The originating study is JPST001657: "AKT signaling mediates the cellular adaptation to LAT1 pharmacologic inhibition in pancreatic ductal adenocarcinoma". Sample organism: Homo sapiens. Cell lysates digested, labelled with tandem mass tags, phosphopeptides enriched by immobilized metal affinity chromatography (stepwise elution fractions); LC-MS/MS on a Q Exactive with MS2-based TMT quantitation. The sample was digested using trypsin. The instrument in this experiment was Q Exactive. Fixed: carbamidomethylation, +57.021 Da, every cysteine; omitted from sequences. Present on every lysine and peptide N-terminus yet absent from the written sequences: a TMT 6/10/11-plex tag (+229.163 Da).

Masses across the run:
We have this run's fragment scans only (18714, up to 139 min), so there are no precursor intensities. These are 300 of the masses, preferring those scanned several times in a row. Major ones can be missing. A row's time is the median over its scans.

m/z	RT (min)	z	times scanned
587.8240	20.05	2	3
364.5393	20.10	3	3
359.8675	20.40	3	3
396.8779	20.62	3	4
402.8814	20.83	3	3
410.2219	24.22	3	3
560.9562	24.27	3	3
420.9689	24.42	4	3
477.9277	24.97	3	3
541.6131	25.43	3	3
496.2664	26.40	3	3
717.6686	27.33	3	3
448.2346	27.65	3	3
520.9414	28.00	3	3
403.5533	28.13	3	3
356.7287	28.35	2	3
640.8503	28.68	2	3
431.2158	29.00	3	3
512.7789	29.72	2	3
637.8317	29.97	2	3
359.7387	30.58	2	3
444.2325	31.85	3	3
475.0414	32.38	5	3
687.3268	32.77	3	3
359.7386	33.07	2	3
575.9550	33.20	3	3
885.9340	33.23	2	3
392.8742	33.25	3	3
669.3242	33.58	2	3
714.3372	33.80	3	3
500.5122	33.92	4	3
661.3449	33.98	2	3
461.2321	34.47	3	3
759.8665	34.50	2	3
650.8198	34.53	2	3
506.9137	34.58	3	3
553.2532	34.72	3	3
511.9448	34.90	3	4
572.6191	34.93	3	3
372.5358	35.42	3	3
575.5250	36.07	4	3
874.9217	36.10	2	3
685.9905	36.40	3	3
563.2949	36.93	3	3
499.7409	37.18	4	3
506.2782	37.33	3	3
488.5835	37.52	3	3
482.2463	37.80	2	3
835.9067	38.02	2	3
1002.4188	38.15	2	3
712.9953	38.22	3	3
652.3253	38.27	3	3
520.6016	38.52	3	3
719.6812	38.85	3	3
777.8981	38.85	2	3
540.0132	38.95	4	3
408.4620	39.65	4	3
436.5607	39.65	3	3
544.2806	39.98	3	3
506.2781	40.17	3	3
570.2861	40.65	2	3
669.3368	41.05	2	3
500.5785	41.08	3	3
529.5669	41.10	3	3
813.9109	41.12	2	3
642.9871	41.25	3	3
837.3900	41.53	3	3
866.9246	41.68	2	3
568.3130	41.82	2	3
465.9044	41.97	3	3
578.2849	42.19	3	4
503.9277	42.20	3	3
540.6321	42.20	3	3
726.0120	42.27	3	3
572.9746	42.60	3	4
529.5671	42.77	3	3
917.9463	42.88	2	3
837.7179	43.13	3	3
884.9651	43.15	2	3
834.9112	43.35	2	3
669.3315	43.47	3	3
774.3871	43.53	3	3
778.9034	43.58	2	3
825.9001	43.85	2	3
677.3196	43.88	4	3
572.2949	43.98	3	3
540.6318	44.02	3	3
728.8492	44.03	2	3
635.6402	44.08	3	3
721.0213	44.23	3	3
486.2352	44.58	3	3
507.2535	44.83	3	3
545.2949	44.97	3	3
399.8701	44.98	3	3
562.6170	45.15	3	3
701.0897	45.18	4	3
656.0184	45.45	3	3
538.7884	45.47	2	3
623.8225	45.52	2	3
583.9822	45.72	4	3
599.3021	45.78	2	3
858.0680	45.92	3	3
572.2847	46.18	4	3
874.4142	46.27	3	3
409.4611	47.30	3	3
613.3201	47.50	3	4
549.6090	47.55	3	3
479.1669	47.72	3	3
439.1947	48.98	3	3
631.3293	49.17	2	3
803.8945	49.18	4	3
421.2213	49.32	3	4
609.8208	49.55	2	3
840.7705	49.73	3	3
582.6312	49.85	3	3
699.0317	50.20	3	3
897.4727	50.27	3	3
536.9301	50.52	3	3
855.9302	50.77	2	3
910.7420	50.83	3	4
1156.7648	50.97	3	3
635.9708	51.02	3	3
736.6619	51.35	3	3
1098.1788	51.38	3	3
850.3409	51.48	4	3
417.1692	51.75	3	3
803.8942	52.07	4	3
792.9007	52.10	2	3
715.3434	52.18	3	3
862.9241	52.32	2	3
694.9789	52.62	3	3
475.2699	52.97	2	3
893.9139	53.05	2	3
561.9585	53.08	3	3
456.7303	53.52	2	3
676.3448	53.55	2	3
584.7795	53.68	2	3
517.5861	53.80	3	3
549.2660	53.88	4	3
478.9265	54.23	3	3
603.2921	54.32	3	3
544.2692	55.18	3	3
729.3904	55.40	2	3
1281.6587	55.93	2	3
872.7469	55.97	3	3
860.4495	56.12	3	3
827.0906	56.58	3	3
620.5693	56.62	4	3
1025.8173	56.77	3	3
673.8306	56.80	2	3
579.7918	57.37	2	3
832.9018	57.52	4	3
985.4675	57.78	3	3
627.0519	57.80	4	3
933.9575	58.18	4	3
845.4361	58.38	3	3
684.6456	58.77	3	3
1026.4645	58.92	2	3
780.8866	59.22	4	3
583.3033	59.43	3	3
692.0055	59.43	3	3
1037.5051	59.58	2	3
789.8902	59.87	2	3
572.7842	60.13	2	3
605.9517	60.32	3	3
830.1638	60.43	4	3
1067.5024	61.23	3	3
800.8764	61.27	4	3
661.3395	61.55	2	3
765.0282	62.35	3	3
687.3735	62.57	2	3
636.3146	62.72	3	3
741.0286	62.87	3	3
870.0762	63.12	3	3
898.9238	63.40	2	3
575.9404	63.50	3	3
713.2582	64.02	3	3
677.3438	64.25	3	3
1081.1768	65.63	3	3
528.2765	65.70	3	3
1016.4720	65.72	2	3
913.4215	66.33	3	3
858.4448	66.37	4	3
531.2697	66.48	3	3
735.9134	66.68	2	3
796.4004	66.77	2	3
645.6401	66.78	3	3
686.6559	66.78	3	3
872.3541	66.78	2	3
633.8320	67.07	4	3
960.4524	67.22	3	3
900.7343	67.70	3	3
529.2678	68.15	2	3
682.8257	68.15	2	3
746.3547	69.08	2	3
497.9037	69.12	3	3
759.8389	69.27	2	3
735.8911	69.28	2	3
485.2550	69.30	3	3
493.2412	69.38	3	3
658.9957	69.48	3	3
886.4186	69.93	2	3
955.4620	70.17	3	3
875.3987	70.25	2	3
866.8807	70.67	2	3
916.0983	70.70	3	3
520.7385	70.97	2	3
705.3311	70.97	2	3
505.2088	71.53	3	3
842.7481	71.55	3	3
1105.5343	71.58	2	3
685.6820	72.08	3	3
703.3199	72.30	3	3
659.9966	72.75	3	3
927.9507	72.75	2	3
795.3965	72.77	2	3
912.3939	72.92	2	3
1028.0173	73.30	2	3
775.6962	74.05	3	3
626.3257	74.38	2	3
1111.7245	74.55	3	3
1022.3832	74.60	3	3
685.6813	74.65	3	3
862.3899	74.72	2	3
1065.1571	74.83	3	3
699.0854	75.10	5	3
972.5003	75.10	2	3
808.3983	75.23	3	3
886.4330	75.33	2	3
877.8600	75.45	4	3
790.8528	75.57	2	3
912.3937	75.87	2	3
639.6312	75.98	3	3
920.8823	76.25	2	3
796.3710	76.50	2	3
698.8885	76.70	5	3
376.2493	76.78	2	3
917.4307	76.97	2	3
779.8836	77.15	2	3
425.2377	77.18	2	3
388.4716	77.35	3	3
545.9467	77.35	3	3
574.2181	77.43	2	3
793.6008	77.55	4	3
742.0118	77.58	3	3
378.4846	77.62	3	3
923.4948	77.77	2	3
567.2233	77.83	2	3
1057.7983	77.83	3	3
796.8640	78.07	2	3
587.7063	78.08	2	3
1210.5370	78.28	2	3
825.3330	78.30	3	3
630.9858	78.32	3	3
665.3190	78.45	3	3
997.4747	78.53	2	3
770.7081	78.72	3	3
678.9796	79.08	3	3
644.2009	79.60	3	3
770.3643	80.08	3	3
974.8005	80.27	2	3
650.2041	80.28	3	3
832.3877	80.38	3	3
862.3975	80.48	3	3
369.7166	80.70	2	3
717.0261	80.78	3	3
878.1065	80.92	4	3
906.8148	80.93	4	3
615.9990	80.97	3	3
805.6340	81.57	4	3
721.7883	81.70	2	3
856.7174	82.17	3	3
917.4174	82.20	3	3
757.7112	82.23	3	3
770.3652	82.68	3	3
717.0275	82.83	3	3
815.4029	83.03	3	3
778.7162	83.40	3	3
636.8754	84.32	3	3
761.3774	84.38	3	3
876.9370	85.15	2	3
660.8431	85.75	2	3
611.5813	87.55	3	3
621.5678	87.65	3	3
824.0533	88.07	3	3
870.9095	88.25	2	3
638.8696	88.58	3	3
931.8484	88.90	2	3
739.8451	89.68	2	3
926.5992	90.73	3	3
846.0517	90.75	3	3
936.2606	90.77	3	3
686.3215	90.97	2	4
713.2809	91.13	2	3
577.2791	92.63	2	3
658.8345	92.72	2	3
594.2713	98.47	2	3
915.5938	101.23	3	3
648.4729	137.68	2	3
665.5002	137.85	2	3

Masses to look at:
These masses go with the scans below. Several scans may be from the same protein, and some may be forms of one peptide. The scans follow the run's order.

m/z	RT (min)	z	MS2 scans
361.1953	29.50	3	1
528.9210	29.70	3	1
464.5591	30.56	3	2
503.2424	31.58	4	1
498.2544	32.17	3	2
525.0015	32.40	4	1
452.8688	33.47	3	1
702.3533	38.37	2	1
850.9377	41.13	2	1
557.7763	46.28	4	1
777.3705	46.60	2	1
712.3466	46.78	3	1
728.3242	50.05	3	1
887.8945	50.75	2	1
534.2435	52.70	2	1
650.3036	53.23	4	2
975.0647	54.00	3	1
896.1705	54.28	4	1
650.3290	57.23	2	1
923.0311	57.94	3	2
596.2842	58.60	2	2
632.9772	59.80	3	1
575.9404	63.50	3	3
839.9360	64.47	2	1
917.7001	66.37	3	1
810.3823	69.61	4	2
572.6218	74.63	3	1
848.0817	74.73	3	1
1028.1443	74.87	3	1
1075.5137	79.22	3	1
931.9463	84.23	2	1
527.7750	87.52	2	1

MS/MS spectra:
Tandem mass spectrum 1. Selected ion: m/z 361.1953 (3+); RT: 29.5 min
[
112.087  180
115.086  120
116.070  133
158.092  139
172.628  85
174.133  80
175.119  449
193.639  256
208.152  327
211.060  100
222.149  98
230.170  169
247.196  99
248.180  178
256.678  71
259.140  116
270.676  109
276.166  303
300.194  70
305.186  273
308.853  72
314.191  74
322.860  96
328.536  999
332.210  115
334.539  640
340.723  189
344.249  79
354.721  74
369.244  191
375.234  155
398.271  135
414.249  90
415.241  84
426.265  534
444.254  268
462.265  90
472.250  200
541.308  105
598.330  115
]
Fragment annotation:
175.119	y1 +R
276.166	y2 +T
375.234	y3 +V
193.639	b1(2+) +R
222.149	b2(2+) +G
270.676	b3(2+) +P
158.092	y1-NH3
259.140	y2-NH3
444.254	y4-H3PO4
541.308	y5-H3PO4
598.330	y6-H3PO4
426.265	b2-NH3
305.186	b4-H3PO4(2+)
354.721	b5-H3PO4(2+)
328.536	precursor-H3PO4(3+)
112.087	immonium R-NH3
230.170	whole tag
Sequences that fit:
#1 RGPS(ph)VTR (99%)
From: Chloride channel protein 2 (CLCN2, P51788)

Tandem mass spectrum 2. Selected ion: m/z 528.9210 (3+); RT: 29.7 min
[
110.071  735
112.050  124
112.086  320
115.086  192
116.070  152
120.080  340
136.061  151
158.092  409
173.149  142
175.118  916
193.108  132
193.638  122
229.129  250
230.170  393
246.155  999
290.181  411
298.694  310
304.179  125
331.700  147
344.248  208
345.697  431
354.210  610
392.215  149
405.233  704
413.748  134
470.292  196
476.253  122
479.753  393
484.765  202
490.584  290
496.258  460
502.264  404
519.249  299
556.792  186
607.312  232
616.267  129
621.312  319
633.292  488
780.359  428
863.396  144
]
Fragment annotation:
175.118	y1 +R
246.155	y2 +A
519.249	y5 +SGE
633.292	y6 +N
780.359	y7 +F
193.638	b1(2+) +R
158.092	y1-NH3
229.129	y2-NH3
616.267	y6-NH3
863.396	y8-H3PO4
470.292	b2-NH3
304.179	b3-NH3(2+)
354.210	b4-H3PO4(2+)
484.765	b6-H3PO4(2+)
556.792	b8-H3PO4(2+)
621.312	b9-H3PO4(2+)
496.258	precursor-H3PO4(3+)
110.071	immonium H
112.086	immonium R-NH3
120.080	immonium F
230.170	whole tag
Sequences that fit:
#1 RTHT(ph)FNSGEAR (98%)
From: Semaphorin-6B (SEMA6B, Q9H3T3)

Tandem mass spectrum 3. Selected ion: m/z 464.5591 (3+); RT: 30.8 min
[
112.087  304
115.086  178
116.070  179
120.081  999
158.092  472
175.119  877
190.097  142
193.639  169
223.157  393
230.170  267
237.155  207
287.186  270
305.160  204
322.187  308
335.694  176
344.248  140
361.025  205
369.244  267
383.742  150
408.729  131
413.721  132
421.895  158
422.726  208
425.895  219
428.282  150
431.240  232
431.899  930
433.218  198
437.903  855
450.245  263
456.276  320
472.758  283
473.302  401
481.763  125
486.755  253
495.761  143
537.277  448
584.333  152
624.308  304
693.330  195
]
Fragment annotation:
175.119	y1 +R
322.187	y2 +F
450.245	y3 +Q
537.277	y4 +S
624.308	y5 +S
193.639	b1(2+) +R
473.302	b2 +S
237.155	b2(2+)
158.092	y1-NH3
305.160	y2-NH3
433.218	y3-NH3
693.330	y6-H3PO4
456.276	b2-NH3
584.333	b3-NH3
335.694	b4-H3PO4(2+)
422.726	b6-H3PO4(2+)
486.755	b7-H3PO4(2+)
431.899	precursor-H3PO4(3+)
112.087	immonium R-NH3
120.081	immonium F
230.170	whole tag
Sequences that fit:
#1 RSQS(ph)SSQFR (98%)
From: Serine/threonine-protein phosphatase 2A 56 kDa regulatory subunit epsilon isoform (PPP2R5E, Q16537)

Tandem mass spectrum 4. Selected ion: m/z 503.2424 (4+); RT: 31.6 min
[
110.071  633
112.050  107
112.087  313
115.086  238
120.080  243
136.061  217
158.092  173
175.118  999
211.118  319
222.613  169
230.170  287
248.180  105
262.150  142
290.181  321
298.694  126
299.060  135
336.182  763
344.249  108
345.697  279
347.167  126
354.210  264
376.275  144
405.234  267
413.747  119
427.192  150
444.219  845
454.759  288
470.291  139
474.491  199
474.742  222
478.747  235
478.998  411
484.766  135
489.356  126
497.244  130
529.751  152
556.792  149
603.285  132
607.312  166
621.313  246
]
Fragment annotation:
175.118	y1 +R
347.167	y3 +GD
444.219	y4 +P
222.613	y4(2+)
336.182	y6(2+) +AR
529.751	y10(2+)
603.285	y11(2+) +F
158.092	y1-NH3
427.192	y4-NH3
470.291	b2-NH3
354.210	b4-H3PO4(2+)
484.766	b6-H3PO4(2+)
556.792	b8-H3PO4(2+)
621.313	b9-H3PO4(2+)
478.747	precursor-H3PO4(4+)
110.071	immonium H
112.087	immonium R-NH3
120.080	immonium F
230.170	whole tag
478.998	precursor-H3PO4(4+) iso1
Sequences that fit:
#1 RTHT(ph)FNSGEARPGDR (60%)
#2 RT(ph)HTFNSGEARPGDR (35%)
From: Semaphorin-6B (SEMA6B, Q9H3T3)

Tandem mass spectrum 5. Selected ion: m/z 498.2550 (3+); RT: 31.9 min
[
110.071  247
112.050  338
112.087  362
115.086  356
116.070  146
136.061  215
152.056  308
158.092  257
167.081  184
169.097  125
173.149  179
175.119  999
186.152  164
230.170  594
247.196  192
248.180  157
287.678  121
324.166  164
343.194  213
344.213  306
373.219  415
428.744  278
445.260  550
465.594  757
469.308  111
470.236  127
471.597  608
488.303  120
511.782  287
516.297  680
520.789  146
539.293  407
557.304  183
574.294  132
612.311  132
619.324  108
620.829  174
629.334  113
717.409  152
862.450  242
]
Fragment annotation:
175.119	y1 +R
373.219	y3 +PT
344.213	b1 +N
445.260	b2 +T
516.297	b3 +A
428.744	b6(2+) +PSR
158.092	y1-NH3
539.293	y5-H3PO4
511.782	b8-H3PO4(2+)
488.303	a3
465.594	precursor-H3PO4(3+)
169.097	int. AP
112.087	immonium R-NH3
230.170	whole tag
Sequences that fit:
#1 NTAPSRPS(ph)PTR (95%)
From: Nuclear receptor coactivator 5 (NCOA5, Q9HCD5)

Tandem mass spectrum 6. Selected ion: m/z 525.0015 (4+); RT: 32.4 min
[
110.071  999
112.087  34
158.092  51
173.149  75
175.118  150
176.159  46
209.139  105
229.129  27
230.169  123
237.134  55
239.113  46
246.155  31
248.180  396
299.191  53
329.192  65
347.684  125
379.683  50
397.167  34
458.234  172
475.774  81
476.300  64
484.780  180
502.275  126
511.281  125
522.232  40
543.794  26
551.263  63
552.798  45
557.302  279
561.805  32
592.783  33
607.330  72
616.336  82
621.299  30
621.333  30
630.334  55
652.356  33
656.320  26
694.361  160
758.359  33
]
Fragment annotation:
175.118	y1 +R
246.155	y2 +A
522.232	y4 +EM(ox)
621.299	y5 +V
758.359	y6 +H
379.683	y6(2+)
158.092	y1-NH3
229.129	y2-NH3
329.192	y3-CH4SO
458.234	y4-CH4SO
557.302	y5-CH4SO
694.361	y6-CH4SO
347.684	y6-CH4SO(2+)
110.071	immonium H
112.087	immonium R-NH3
230.169	whole tag
Sequences that fit:
#1 ARSTSATDT(ph)HHVEM(ox)AR picked at isotope +2 (15%)
#2 ARSTS(ph)ATDTHHVEM(ox)AR picked at isotope +2 (15%)
#3 ARSTSAT(ph)DTHHVEM(ox)AR picked at isotope +2 (10%)
#4 ARS(ph)TSATDTHHVEM(ox)AR picked at isotope +2 (10%)
From: Branched-chain alpha-ketoacid dehydrogenase kinase (BCKDK, O14874), if the peptide is right

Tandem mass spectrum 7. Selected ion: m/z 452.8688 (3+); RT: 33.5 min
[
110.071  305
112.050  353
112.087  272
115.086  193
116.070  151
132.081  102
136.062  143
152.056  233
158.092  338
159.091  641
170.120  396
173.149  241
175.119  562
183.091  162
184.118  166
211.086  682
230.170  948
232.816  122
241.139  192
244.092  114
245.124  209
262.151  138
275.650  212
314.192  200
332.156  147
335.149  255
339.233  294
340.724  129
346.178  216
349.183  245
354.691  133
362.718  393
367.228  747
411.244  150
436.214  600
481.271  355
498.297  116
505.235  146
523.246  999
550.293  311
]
Fragment annotation:
175.119	y1 +R
262.151	y2 +S
349.183	y3 +S
436.214	y4 +S
523.246	y5 +S
367.228	b1 +H
184.118	b1(2+)
481.271	b2 +N
241.139	b2(2+)
158.092	y1-NH3
245.124	y2-NH3
332.156	y3-NH3
505.235	y5-H2O
550.293	b3-H3PO4
275.650	b3-H3PO4(2+)
339.233	a1
110.071	immonium H
112.087	immonium R-NH3
159.091	immonium W
230.170	whole tag
Sequences that fit:
#1 HNS(ph)WSSSSR (98%)
From: Enhancer of mRNA-decapping protein 3 (EDC3, Q96F86)

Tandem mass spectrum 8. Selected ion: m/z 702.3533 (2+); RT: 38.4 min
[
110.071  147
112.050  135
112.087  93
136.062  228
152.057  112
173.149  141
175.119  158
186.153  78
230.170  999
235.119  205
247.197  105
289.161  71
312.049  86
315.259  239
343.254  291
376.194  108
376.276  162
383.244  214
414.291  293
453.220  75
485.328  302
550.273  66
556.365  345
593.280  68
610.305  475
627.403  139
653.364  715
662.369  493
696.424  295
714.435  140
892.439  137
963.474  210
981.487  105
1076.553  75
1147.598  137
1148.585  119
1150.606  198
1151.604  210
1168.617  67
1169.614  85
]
Fragment annotation:
175.119	y1 +R
289.161	y3 +GG
376.194	y4 +S
610.305	y6 +PH
343.254	b1 +L
414.291	b2 +A
485.328	b3 +A
556.365	b4 +A
627.403	b5 +A
593.280	y6-NH3
892.439	y10-H3PO4
963.474	y11-H3PO4
696.424	b6-H3PO4
315.259	a1
653.364	precursor-H3PO4(2+)
235.119	int. PH
110.071	immonium H
112.087	immonium R-NH3
230.170	whole tag
Sequences that fit:
#1 LAAAAS(ph)PHSGGR (99%)
From: Pericentrin (PCNT, O95613)

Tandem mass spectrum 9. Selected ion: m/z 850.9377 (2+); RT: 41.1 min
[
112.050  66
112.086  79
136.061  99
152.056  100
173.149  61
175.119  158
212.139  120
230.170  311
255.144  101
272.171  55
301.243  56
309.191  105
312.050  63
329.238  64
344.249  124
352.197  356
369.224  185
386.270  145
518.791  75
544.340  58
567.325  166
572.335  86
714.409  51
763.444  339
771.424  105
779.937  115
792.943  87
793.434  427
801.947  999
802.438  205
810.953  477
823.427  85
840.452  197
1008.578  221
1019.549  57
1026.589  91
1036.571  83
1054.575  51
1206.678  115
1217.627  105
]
Fragment annotation:
175.119	y1 +R
272.171	y2 +P
369.224	y3 +P
567.325	y5 +PT
763.444	y7 +PV
386.270	b1 +R
572.335	b3 +GE
714.409	b5 +AA
771.424	b6 +G
255.144	y2-NH3
352.197	y3-NH3
1217.627	y13-H3PO4
840.452	b7-H3PO4
1036.571	b9-H3PO4
518.791	b9-H3PO4(2+)
544.340	a3
801.947	precursor-H3PO4(2+)
112.086	immonium R-NH3
230.170	whole tag
Sequences that fit:
#1 RGEAAGS(ph)PVPTPPR (99%)
From: Bcl-2-like protein 12 (BCL2L12, Q9HB09)

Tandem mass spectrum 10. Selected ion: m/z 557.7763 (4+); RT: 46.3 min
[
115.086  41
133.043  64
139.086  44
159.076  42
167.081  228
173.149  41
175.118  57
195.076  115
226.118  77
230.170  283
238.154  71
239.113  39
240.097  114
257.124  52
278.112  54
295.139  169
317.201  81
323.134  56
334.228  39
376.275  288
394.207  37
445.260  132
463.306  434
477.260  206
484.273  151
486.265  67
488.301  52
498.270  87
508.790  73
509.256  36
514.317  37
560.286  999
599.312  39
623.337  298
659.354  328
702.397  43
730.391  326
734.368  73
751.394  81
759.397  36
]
Fragment annotation:
376.275	y1 +K
463.306	y2 +S
623.337	y3 +C
751.394	y4 +Q
317.201	b1 +S
445.260	b2 +Q
560.286	b3 +D
659.354	b4 +V
730.391	b5 +A
734.368	y4-NH3
702.397	a5
226.118	int. PQ
257.124	int. QQ
133.043	immonium C(cam)
230.170	whole tag
Sequences that fit:
#1 SQDVAVS(ph)PQQQQCSK (99%)
From: Enhancer of mRNA-decapping protein 3 (EDC3, Q96F86)

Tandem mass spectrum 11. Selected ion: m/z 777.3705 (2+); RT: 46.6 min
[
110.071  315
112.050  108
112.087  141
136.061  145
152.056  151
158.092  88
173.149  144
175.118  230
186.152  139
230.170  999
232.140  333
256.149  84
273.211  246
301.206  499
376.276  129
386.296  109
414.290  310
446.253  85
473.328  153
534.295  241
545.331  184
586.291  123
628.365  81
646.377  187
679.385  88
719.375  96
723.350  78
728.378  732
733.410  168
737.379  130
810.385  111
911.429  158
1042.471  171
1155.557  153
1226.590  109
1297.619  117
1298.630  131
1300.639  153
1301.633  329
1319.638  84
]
Fragment annotation:
175.118	y1 +R
232.140	y2 +G
301.206	b1 +A
414.290	b2 +L
545.331	b3 +M
646.377	b4 +T
733.410	b5 +S
158.092	y1-NH3
586.291	y6-H3PO4
723.350	y7-H3PO4
810.385	y8-H3PO4
911.429	y9-H3PO4
1042.471	y10-H3PO4
1155.557	y11-H3PO4
628.365	b4-H2O
273.211	a1
386.296	a2
728.378	precursor-H3PO4(2+)
110.071	immonium H
112.087	immonium R-NH3
230.170	whole tag
Sequences that fit:
#1 ALMTSHGS(ph)VEGR (99%)
From: Protein ECT2 (ECT2, Q9H8V3)

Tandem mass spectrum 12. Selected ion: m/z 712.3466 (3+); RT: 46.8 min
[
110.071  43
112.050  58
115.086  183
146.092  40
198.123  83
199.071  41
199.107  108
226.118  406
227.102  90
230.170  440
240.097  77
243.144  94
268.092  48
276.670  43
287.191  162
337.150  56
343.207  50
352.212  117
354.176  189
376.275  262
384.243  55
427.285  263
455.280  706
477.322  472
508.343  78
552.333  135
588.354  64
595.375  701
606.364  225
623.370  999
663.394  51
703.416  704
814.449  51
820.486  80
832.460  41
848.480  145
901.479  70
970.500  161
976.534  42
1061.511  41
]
Fragment annotation:
376.275	y1 +K
477.322	y2 +T
606.364	y3 +E
703.416	y4 +P
352.212	y4(2+)
832.460	y5 +E
287.191	b1 +G
384.243	b2 +P
455.280	b3 +A
552.333	b4 +P
623.370	b5 +A
848.480	b7 +PQ
976.534	b8 +Q
588.354	y3-H2O
343.207	y4-H2O(2+)
814.449	y5-H2O
901.479	y6-H3PO4
1061.511	y7-H3PO4
427.285	a3
595.375	a5
820.486	a7
198.123	int. PQ-CO
199.107	int. EP-CO
226.118	int. PQ
227.102	int. EP
354.176	int. PQQ
230.170	whole tag
Sequences that fit:
#1 GPAPAPQQCS(ph)EPETK (99%)
From: Rab-like protein 6 (RABL6, Q3YEC7)

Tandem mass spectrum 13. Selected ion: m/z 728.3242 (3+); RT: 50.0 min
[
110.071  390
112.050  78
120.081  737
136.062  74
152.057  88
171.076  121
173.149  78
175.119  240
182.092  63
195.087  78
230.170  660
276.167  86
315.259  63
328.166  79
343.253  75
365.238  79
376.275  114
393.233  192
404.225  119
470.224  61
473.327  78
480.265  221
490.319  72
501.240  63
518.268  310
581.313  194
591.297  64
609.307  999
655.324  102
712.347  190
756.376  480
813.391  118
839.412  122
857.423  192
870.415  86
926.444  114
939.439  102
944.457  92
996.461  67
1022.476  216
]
Fragment annotation:
175.119	y1 +R
276.167	y2 +T
404.225	y3 +Q
518.268	y4 +N
655.324	y5 +H
328.166	y5(2+)
712.347	y6 +G
813.391	y7 +T
870.415	y8 +G
393.233	b1 +Y
480.265	b2 +S
609.307	b3 +E
756.376	b4 +F
857.423	b5 +T
944.457	b6 +S
501.240	y4-NH3
939.439	y9-H3PO4
470.224	y9-H3PO4(2+)
591.297	b3-H2O
839.412	b5-H2O
926.444	b6-H2O
365.238	a1
581.313	a3
195.087	int. GH
110.071	immonium H
120.081	immonium F
230.170	whole tag
Sequences that fit:
#1 YSEFTSTTS(ph)GTGHNQTR (90%)
From: Adhesion G protein-coupled receptor E5 (ADGRE5, P48960)

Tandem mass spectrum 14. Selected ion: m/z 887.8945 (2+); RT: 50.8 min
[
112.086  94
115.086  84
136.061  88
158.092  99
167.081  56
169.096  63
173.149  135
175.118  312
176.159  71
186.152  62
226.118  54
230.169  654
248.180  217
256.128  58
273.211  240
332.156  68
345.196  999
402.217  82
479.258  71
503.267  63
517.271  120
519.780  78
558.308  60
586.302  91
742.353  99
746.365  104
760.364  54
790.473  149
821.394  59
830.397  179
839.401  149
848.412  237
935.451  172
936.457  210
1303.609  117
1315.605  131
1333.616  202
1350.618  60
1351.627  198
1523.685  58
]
Fragment annotation: none made
Sequences that fit: unknown

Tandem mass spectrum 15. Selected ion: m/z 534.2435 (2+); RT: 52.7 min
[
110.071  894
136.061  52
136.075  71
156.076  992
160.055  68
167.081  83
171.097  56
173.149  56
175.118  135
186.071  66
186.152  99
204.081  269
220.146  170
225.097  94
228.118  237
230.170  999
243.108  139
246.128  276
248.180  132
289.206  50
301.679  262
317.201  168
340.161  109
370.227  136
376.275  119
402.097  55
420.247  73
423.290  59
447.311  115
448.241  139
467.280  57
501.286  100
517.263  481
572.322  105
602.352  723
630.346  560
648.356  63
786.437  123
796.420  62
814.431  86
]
Fragment annotation:
156.076	y1 +H
243.108	y2 +S
340.161	y3 +P
317.201	b1 +S
448.241	b2 +M
225.097	y2-H2O
517.263	b3-H3PO4
630.346	b4-H3PO4
814.431	b6-H3PO4
289.206	a1
420.247	a2
110.071	immonium H
230.170	whole tag
Sequences that fit:
#1 SMS(ph)LPSH (98%)
From: Transmembrane gamma-carboxyglutamic acid protein 4 (PRRG4, Q9BZD6)

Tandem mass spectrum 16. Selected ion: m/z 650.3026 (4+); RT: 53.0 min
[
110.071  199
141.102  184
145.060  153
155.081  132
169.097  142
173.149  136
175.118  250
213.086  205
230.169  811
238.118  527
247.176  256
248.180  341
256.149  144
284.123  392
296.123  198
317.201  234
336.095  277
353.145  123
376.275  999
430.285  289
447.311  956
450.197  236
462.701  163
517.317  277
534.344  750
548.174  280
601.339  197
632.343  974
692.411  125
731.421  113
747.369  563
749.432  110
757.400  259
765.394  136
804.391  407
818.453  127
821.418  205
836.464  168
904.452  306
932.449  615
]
Fragment annotation:
376.275	y1 +K
447.311	y2 +A
534.344	y3 +S
692.411	y5 +GT
749.432	y6 +G
836.464	y7 +S
317.201	b1 +S
430.285	b2 +L
517.317	b3 +S
632.343	b4 +D
747.369	b5 +N(deam)
804.391	b6 +G
932.449	b7 +Q
731.421	y6-H2O
818.453	y7-H2O
904.452	a7
141.102	int. PA-CO
145.060	int. SG
155.081	int. PG
169.097	int. PA
213.086	int. PD
284.123	int. DPA
336.095	int. PGT(ph)
548.174	int. PGT(ph)PD
230.169	whole tag
Sequences that fit:
#1 SLSDN(deam)GQPGT(ph)PDPADSGGTSAK (90%)
From: Small subunit processome component 20 homolog (UTP20, O75691)

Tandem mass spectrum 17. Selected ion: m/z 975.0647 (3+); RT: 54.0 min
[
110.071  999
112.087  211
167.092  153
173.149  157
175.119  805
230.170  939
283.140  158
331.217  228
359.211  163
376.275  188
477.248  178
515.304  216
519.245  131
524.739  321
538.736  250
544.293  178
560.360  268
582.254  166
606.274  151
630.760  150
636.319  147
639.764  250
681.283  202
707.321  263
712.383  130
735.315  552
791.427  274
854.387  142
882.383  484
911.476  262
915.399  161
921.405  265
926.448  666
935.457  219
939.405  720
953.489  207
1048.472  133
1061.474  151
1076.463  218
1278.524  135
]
Fragment annotation:
175.119	y1 +R
331.217	y2 +R
515.304	y4 +PS
359.211	b1 +E
519.245	b2 +C
606.274	b3 +S
735.315	b4 +E
882.383	b5 +F
939.405	b6 +G
1076.463	b7 +H
538.736	b7(2+)
582.254	b8(2+) +S
1278.524	b9 +D
639.764	b9(2+)
953.489	y9-H3PO4
477.248	y9-H3PO4(2+)
630.760	b9-H2O(2+)
681.283	b10-H2O(2+)
707.321	a4
854.387	a5
1048.472	a7
283.140	int. PGQ
110.071	immonium H
112.087	immonium R-NH3
230.170	whole tag
Sequences that fit:
#1 ECSEFGHSDTCWM(ox)PGQSS(ph)PSRR (70%)
#2 ECSEFGHSDTCWM(ox)PGQS(ph)SPSRR (25%)
From: Isoform 2 of Protocadherin-1 (PCDH1, Q08174-2)

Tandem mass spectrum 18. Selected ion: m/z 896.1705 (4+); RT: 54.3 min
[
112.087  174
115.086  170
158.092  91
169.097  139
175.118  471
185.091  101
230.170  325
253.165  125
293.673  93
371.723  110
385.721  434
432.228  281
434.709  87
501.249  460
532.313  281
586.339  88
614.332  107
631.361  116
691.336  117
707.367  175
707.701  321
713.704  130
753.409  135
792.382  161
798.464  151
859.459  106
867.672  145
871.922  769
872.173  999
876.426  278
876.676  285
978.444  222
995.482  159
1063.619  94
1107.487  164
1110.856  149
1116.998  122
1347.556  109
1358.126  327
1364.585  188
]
Fragment annotation:
175.118	y1 +R
691.336	y6
792.382	y7 +T
978.444	y9 +GE
1107.487	y10 +E
1364.585	y12 +QE
432.228	b2 +SD
434.709	b5(2+) +S(ph)IR
158.092	y1-NH3
1347.556	y12-NH3
501.249	b3-H3PO4
614.332	b4-H3PO4
385.721	b5-H3PO4(2+)
112.087	immonium R-NH3
230.170	whole tag
Sequences that fit:
#1 SDS(ph)IRPALNSPVERPSSDQEEGETSAQTER (90%)
From: E3 ubiquitin-protein ligase AMFR (AMFR, Q9UKV5)

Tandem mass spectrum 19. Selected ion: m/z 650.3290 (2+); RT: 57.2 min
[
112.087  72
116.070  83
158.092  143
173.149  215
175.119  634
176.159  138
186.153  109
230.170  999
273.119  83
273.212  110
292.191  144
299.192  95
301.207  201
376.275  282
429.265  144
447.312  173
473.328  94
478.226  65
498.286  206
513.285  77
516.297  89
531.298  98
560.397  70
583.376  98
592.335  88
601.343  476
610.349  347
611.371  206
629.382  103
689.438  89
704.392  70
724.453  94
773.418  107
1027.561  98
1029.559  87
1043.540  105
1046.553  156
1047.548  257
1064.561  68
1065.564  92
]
Fragment annotation:
175.119	y1 +R
478.226	y4 +STD
704.392	y6 +LL
301.207	b1 +A
429.265	b2 +Q
158.092	y1-NH3
273.119	y2-NH3
773.418	y7-H3PO4
498.286	b3-H3PO4
611.371	b4-H3PO4
724.453	b5-H3PO4
1027.561	b8-H3PO4
273.212	a1
601.343	precursor-H3PO4(2+)
112.087	immonium R-NH3
230.170	whole tag
Sequences that fit:
#1 AQS(ph)LLSTDR (99%)
From: 26S proteasome non-ATPase regulatory subunit 11 (PSMD11, O00231)

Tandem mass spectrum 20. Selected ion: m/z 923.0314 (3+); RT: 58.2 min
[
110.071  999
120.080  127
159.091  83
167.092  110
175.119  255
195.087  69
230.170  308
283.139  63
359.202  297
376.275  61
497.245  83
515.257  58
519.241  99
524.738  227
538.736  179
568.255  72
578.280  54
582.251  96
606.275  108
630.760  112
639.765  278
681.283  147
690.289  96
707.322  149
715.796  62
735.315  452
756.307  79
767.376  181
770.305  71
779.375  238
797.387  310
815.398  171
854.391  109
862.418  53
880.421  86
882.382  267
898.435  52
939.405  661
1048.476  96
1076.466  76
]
Fragment annotation:
175.119	y1 +R
359.202	y3 +PS
519.241	b2 +EC
606.275	b3 +S
735.315	b4 +E
882.382	b5 +F
939.405	b6 +G
1076.466	b7 +H
538.736	b7(2+)
582.251	b8(2+) +S
639.765	b9(2+) +D
690.289	b10(2+) +T
770.305	b11(2+) +C
515.257	y5-H3PO4
797.387	y8-H3PO4
630.760	b9-H2O(2+)
681.283	b10-H2O(2+)
578.280	a3
707.322	a4
854.391	a5
167.092	int. GH-CO
195.087	int. GH
283.139	int. PGQ
110.071	immonium H
120.080	immonium F
159.091	immonium W
230.170	whole tag
Sequences that fit:
#1 ECSEFGHSDTCWM(ox)PGQSS(ph)PSR (80%)
#2 ECSEFGHSDTCWM(ox)PGQS(ph)SPSR (15%)
From: Isoform 2 of Protocadherin-1 (PCDH1, Q08174-2)

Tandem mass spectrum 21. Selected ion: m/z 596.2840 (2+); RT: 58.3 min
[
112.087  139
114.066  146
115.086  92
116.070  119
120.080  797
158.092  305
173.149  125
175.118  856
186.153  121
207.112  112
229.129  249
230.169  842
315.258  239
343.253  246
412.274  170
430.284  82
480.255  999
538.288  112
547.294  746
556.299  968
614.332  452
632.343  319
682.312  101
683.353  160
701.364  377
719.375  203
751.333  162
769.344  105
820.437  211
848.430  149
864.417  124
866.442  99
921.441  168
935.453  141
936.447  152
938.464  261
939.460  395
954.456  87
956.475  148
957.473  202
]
Fragment annotation:
175.118	y1 +R
480.255	y4 +SFA
682.312	y6 +SD
343.253	b1 +L
158.092	y1-NH3
229.129	y2-NH3
751.333	y7-H3PO4
412.274	b2-H3PO4
614.332	b4-H3PO4
701.364	b5-H3PO4
848.430	b6-H3PO4
315.258	a1
547.294	precursor-H3PO4(2+)
112.087	immonium R-NH3
120.080	immonium F
230.169	whole tag
Sequences that fit:
#1 LS(ph)SDSFAR (75%)
#2 LSS(ph)DSFAR (20%)
From: Bcl-2-like protein 12 (BCL2L12, Q9HB09)

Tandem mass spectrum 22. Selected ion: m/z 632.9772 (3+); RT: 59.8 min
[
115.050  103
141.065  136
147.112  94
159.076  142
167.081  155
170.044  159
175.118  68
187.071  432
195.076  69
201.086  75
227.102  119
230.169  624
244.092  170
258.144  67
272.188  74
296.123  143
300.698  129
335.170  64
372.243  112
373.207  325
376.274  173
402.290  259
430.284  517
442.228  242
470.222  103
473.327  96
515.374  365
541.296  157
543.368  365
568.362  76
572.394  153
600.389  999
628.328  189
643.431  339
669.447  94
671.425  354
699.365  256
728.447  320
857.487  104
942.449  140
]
Fragment annotation: none made
Sequences that fit: none found

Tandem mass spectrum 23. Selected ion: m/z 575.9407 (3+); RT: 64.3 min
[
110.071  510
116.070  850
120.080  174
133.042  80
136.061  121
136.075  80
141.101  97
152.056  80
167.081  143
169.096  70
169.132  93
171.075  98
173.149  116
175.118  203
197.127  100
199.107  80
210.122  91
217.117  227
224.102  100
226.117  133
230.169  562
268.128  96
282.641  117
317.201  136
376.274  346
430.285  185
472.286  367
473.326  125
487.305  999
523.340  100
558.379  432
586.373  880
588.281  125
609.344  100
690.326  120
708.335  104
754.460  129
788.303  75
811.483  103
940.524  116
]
Fragment annotation:
175.118	y1 +R
472.286	y4 +PVT
609.344	y5 +H
317.201	b1 +S
708.335	b4 +FED
690.326	b4-H2O
110.071	immonium H
120.080	immonium F
230.169	whole tag
Sequences that fit:
#1 SFEDLT(ph)DHPVTR (75%)
#2 S(ph)FEDLTDHPVTR (15%)
From: Disintegrin and metalloproteinase domain-containing protein 17 (ADAM17, P78536)

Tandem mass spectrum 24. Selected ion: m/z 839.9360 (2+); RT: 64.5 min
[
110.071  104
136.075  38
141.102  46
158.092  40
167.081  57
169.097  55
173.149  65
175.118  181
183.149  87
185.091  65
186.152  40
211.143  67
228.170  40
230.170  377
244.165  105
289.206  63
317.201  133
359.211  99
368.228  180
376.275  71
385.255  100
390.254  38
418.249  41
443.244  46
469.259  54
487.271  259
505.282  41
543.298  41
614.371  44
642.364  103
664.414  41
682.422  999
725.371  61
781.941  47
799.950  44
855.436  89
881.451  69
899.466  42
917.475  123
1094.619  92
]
Fragment annotation:
175.118	y1 +R
385.255	y3 +PI
682.422	y6 +PSI
1094.619	y10
317.201	b1 +S
418.249	b2 +T
158.092	y1-NH3
368.228	y3-NH3
664.414	y6-H2O
487.271	b3-H3PO4
899.466	b7-H3PO4
289.206	a1
390.254	a2
167.081	int. PS-H2O
183.149	int. IP-CO
185.091	int. PS
211.143	int. IP
230.170	whole tag
Sequences that fit:
#1 STS(ph)PVTDPSIPIR (85%)
#2 STSPVT(ph)DPSIPIR (10%)
From: ETS-related transcription factor Elf-4 (ELF4, Q99607)

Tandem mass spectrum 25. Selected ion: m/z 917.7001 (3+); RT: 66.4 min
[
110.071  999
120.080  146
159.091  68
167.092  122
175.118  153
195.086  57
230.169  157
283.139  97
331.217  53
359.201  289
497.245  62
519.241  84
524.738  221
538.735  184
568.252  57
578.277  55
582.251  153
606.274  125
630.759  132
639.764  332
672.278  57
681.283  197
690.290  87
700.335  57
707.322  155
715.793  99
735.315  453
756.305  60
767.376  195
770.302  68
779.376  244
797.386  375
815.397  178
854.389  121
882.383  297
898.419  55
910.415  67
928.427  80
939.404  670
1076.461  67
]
Fragment annotation:
175.118	y1 +R
359.201	y3 +PS
519.241	b2 +EC
606.274	b3 +S
735.315	b4 +E
882.383	b5 +F
939.404	b6 +G
1076.461	b7 +H
538.735	b7(2+)
582.251	b8(2+) +S
639.764	b9(2+) +D
690.290	b10(2+) +T
770.302	b11(2+) +C
700.335	y7-H3PO4
797.386	y8-H3PO4
928.427	y9-H3PO4
630.759	b9-H2O(2+)
681.283	b10-H2O(2+)
331.217	a1
578.277	a3
707.322	a4
854.389	a5
167.092	int. GH-CO
195.086	int. GH
283.139	int. PGQ
110.071	immonium H
120.080	immonium F
159.091	immonium W
230.169	whole tag
Sequences that fit:
#1 ECSEFGHSDTCWMPGQSS(ph)PSR (80%)
#2 ECSEFGHSDTCWMPGQS(ph)SPSR (15%)
From: Isoform 2 of Protocadherin-1 (PCDH1, Q08174-2)

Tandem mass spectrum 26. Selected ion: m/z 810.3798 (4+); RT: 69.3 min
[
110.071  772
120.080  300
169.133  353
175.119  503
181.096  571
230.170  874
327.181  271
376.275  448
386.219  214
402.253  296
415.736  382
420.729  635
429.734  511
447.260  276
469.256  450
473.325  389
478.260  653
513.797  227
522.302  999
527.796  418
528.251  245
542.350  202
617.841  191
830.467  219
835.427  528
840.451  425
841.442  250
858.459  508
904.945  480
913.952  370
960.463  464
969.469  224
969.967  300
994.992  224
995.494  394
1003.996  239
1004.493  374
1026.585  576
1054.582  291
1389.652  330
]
Fragment annotation:
175.119	y1 +R
522.302	y4 +FLS
835.427	y7 +PTD
1389.652	y12
386.219	b6(2+)
858.459	b7 +S
429.734	b7(2+)
478.260	b8(2+) +P
1054.582	b9 +V
527.796	b9(2+)
904.945	y16-H3PO4(2+)
840.451	b7-H2O
841.442	b7-NH3
420.729	b7-H2O(2+)
469.256	b8-H2O(2+)
617.841	b11-H3PO4(2+)
830.467	a7
1026.585	a9
120.080	immonium F
230.170	whole tag
Sequences that fit:
#1 RGEAAGSPVPT(ph)PPRS(ph)PAQEEPTDFLSR (90%)
From: Bcl-2-like protein 12 (BCL2L12, Q9HB09)

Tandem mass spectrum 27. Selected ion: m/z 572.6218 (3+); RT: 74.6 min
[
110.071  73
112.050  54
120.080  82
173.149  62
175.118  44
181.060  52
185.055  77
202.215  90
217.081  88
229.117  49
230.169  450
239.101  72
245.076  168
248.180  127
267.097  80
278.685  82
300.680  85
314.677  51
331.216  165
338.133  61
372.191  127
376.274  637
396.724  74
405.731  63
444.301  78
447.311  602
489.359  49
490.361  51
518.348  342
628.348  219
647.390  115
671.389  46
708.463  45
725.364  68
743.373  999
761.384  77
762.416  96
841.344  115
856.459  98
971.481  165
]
Fragment annotation:
376.274	y1 +K
447.311	y2 +A
518.348	y3 +A
647.390	y4 +E
762.416	y5 +D
331.216	b1 +T
444.301	b2 +L
841.344	b5 +S(ph)DD
628.348	b4-H3PO4
743.373	b5-H3PO4
856.459	b6-H3PO4
971.481	b7-H3PO4
217.081	int. DE-CO
229.117	int. DL
245.076	int. DE
230.169	whole tag
Sequences that fit:
#1 TLS(ph)DDLDEAAK (99%)
From: RNA cytidine acetyltransferase (NAT10, Q9H0A0)

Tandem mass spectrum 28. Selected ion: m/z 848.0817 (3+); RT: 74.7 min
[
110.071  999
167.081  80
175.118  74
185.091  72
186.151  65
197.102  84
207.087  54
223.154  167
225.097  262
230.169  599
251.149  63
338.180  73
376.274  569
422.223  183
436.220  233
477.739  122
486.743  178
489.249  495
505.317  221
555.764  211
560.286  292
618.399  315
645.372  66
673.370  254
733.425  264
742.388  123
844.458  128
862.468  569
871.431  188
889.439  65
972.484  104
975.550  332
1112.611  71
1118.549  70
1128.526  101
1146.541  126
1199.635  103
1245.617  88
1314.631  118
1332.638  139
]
Fragment annotation:
376.274	y1 +K
505.317	y2 +E
618.399	y3 +L
733.425	y4 +D
862.468	y5 +E
975.550	y6 +I
1112.611	y7 +H
1199.635	y8 +S
1128.526	y18(2+)
489.249	b3 +GSD
560.286	b4 +A
673.370	b5 +L
844.458	y5-H2O
742.388	b6-H3PO4
871.431	b7-H3PO4
972.484	b8-H3PO4
1146.541	b10-H3PO4
1245.617	b11-H3PO4
1332.638	b12-H3PO4
645.372	a5
197.102	int. SH-CO
207.087	int. SH-H2O
223.154	int. HI-CO
225.097	int. SH
251.149	int. HI
338.180	int. SHI
110.071	immonium H
230.169	whole tag
Sequences that fit:
#1 GSDALS(ph)ETSSVSHIEDLEK (45%)
#2 GSDALSET(ph)SSVSHIEDLEK (30%)
#3 GSDALSETSS(ph)VSHIEDLEK (10%)
#4 GSDALSETS(ph)SVSHIEDLEK (10%)
From: Pyridoxal-dependent decarboxylase domain-containing protein 1 (PDXDC1, Q6P996)

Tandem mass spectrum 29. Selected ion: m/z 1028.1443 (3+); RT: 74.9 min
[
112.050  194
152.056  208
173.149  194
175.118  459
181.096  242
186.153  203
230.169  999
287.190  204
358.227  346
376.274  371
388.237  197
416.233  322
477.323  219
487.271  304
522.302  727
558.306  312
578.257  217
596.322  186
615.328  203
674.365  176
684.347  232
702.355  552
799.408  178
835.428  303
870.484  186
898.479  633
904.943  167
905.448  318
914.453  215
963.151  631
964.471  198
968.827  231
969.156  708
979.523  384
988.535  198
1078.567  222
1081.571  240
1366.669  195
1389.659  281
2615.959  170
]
Against scan 26, this peptide measures about 156.08 Da lighter. Shared peaks include scan 26's y1, y4, y7 and y12.
Fragment annotation:
175.118	y1 +R
522.302	y4 +FLS
835.428	y7 +PTD
964.471	y8 +E
1389.659	y12
287.190	b1 +G
416.233	b2 +E
487.271	b3 +A
558.306	b4 +A
615.328	b5 +G
702.355	b6 +S
799.408	b7 +P
898.479	b8 +V
904.943	y16-H3PO4(2+)
684.347	b6-H2O
1078.567	b10-H3PO4
388.237	a2
674.365	a6
870.484	a8
230.169	whole tag
905.448	y16-H3PO4(2+) iso1
Sequences that fit:
#1 GEAAGSPVPT(ph)PPRS(ph)PAQEEPTDFLSR (99%)
From: Bcl-2-like protein 12 (BCL2L12, Q9HB09)

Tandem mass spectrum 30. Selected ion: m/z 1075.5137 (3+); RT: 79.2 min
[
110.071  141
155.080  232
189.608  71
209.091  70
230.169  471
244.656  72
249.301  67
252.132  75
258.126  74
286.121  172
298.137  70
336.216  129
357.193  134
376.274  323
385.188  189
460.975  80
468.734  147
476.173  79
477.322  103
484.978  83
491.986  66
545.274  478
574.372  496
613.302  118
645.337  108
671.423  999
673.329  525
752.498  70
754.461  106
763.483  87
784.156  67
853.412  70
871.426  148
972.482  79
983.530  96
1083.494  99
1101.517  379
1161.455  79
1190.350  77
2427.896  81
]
Fragment annotation:
376.274	y1 +K
477.322	y2 +T
574.372	y3 +P
671.423	y4 +P
336.216	y4(2+)
545.274	b3 +EAD
673.329	b4 +Q
871.426	b6 +PT
972.482	b7 +T
1101.517	b8 +E
754.461	y5-H3PO4
468.734	y6-NH3(2+)
853.412	b6-H2O
645.337	a4
155.080	int. PG
286.121	int. PGM
385.188	int. PGMV
230.169	whole tag
Sequences that fit:
#1 EADQPTTEPGMVLDSVEAGDTT(ph)PPTK (80%)
From: Phosphatase and actin regulator 4 (PHACTR4, Q8IZ21), if the peptide is right

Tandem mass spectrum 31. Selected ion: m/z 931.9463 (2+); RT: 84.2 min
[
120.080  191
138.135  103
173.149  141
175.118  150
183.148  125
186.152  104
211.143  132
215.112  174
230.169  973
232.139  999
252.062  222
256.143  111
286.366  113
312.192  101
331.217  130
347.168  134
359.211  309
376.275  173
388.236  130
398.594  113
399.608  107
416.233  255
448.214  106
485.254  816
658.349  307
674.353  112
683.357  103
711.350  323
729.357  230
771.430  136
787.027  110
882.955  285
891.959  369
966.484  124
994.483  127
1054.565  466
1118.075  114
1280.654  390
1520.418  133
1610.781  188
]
Fragment annotation:
175.118	y1 +R
232.139	y2 +G
347.168	y3 +D
448.214	y4 +T
658.349	y6 +PL
771.430	y7 +L
1054.565	y9 +PW
1280.654	y11 +PE
359.211	b1 +E
416.233	b2 +G
215.112	y2-NH3
485.254	b3-H3PO4
711.350	b5-H3PO4
994.483	b7-H3PO4
331.217	a1
388.236	a2
882.955	precursor-H3PO4(2+)
183.148	int. LP-CO
211.143	int. LP
312.192	int. PLT
230.169	whole tag
Sequences that fit:
#1 EGS(ph)PEPWLPLTDGR (99%)
From: Pleckstrin homology domain-containing family N member 1 (PLEKHN1, Q494U1)

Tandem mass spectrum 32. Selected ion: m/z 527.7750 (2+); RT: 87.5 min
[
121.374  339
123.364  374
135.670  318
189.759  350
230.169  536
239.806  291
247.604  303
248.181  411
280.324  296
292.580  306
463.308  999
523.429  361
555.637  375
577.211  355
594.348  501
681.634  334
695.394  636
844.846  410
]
Fragment annotation: none made
Sequences that fit: not identified

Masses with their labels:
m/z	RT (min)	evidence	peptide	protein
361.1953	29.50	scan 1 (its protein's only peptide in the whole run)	RGPS(ph)VTR	CLCN2 (rests on one peptide)
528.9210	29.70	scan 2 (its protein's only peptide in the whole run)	RTHT(ph)FNSGEAR	SEMA6B (rests on one peptide)
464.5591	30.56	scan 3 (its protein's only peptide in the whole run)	RSQS(ph)SSQFR	PPP2R5E (rests on one peptide)
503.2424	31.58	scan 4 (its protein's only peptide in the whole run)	RTHT(ph)FNSGEARPGDR (site uncertain)	SEMA6B (rests on one peptide)
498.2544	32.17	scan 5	NTAPSRPS(ph)PTR	NCOA5
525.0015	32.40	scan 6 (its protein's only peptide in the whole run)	ARSTSATDT(ph)HHVEM(ox)AR picked at isotope +2 (only a guess)	BCKDK, if the peptide is right (rests on one peptide)
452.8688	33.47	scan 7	HNS(ph)WSSSSR	EDC3
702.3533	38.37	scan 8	LAAAAS(ph)PHSGGR	PCNT
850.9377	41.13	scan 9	RGEAAGS(ph)PVPTPPR	BCL2L12
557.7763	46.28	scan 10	SQDVAVS(ph)PQQQQCSK	EDC3
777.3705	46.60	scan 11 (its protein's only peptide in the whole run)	ALMTSHGS(ph)VEGR	ECT2 (rests on one peptide)
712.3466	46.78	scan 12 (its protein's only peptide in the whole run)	GPAPAPQQCS(ph)EPETK	RABL6 (rests on one peptide)
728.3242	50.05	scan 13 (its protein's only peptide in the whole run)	YSEFTSTTS(ph)GTGHNQTR	ADGRE5 (rests on one peptide)
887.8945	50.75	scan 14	unlabelled	-
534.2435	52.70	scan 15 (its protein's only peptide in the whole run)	SMS(ph)LPSH	PRRG4 (rests on one peptide)
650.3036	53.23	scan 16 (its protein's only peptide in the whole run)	SLSDN(deam)GQPGT(ph)PDPADSGGTSAK	UTP20 (rests on one peptide)
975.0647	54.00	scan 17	ECSEFGHSDTCWM(ox)PGQSS(ph)PSRR (site uncertain)	PCDH1
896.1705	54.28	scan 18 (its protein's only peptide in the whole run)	SDS(ph)IRPALNSPVERPSSDQEEGETSAQTER	AMFR (rests on one peptide)
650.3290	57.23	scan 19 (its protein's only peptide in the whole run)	AQS(ph)LLSTDR	PSMD11 (rests on one peptide)
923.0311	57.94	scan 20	ECSEFGHSDTCWM(ox)PGQSS(ph)PSR (site uncertain)	PCDH1
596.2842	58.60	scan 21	LS(ph)SDSFAR (site uncertain)	BCL2L12
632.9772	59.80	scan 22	unlabelled	-
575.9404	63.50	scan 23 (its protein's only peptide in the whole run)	SFEDLT(ph)DHPVTR (site uncertain)	ADAM17 (rests on one peptide)
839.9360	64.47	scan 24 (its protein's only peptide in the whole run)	STS(ph)PVTDPSIPIR (site uncertain)	ELF4 (rests on one peptide)
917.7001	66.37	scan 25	ECSEFGHSDTCWMPGQSS(ph)PSR (site uncertain)	PCDH1
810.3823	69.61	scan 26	RGEAAGSPVPT(ph)PPRS(ph)PAQEEPTDFLSR	BCL2L12
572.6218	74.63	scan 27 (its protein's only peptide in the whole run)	TLS(ph)DDLDEAAK	NAT10 (rests on one peptide)
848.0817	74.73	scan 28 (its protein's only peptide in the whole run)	GSDALS(ph)ETSSVSHIEDLEK (site uncertain)	PDXDC1 (rests on one peptide)
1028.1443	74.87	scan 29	GEAAGSPVPT(ph)PPRS(ph)PAQEEPTDFLSR	BCL2L12
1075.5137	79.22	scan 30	EADQPTTEPGMVLDSVEAGDTT(ph)PPTK (uncertain)	PHACTR4, if the peptide is right
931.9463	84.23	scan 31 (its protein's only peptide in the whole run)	EGS(ph)PEPWLPLTDGR	PLEKHN1 (rests on one peptide)
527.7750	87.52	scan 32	unlabelled	-

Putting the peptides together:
- Scans 2 and 4: 2 peptides of Semaphorin-6B (SEMA6B, Q9H3T3). These scans cover residues 845-859 of its 888 residues.
- Scans 7 and 10: 2 peptides of Enhancer of mRNA-decapping protein 3 (EDC3, Q96F86). These scans cover residues 125-139 and 159-167 of its 508 residues.
- Scans 9, 21, 26 and 29: 4 peptides of Bcl-2-like protein 12 (BCL2L12, Q9HB09). These scans cover residues 23-49 and 157-164 of its 250 residues.
- Scans 17, 20 and 25: 2 peptides of Isoform 2 of Protocadherin-1 (PCDH1, Q08174-2). These scans cover residues 1123-1144 of its 1237 residues.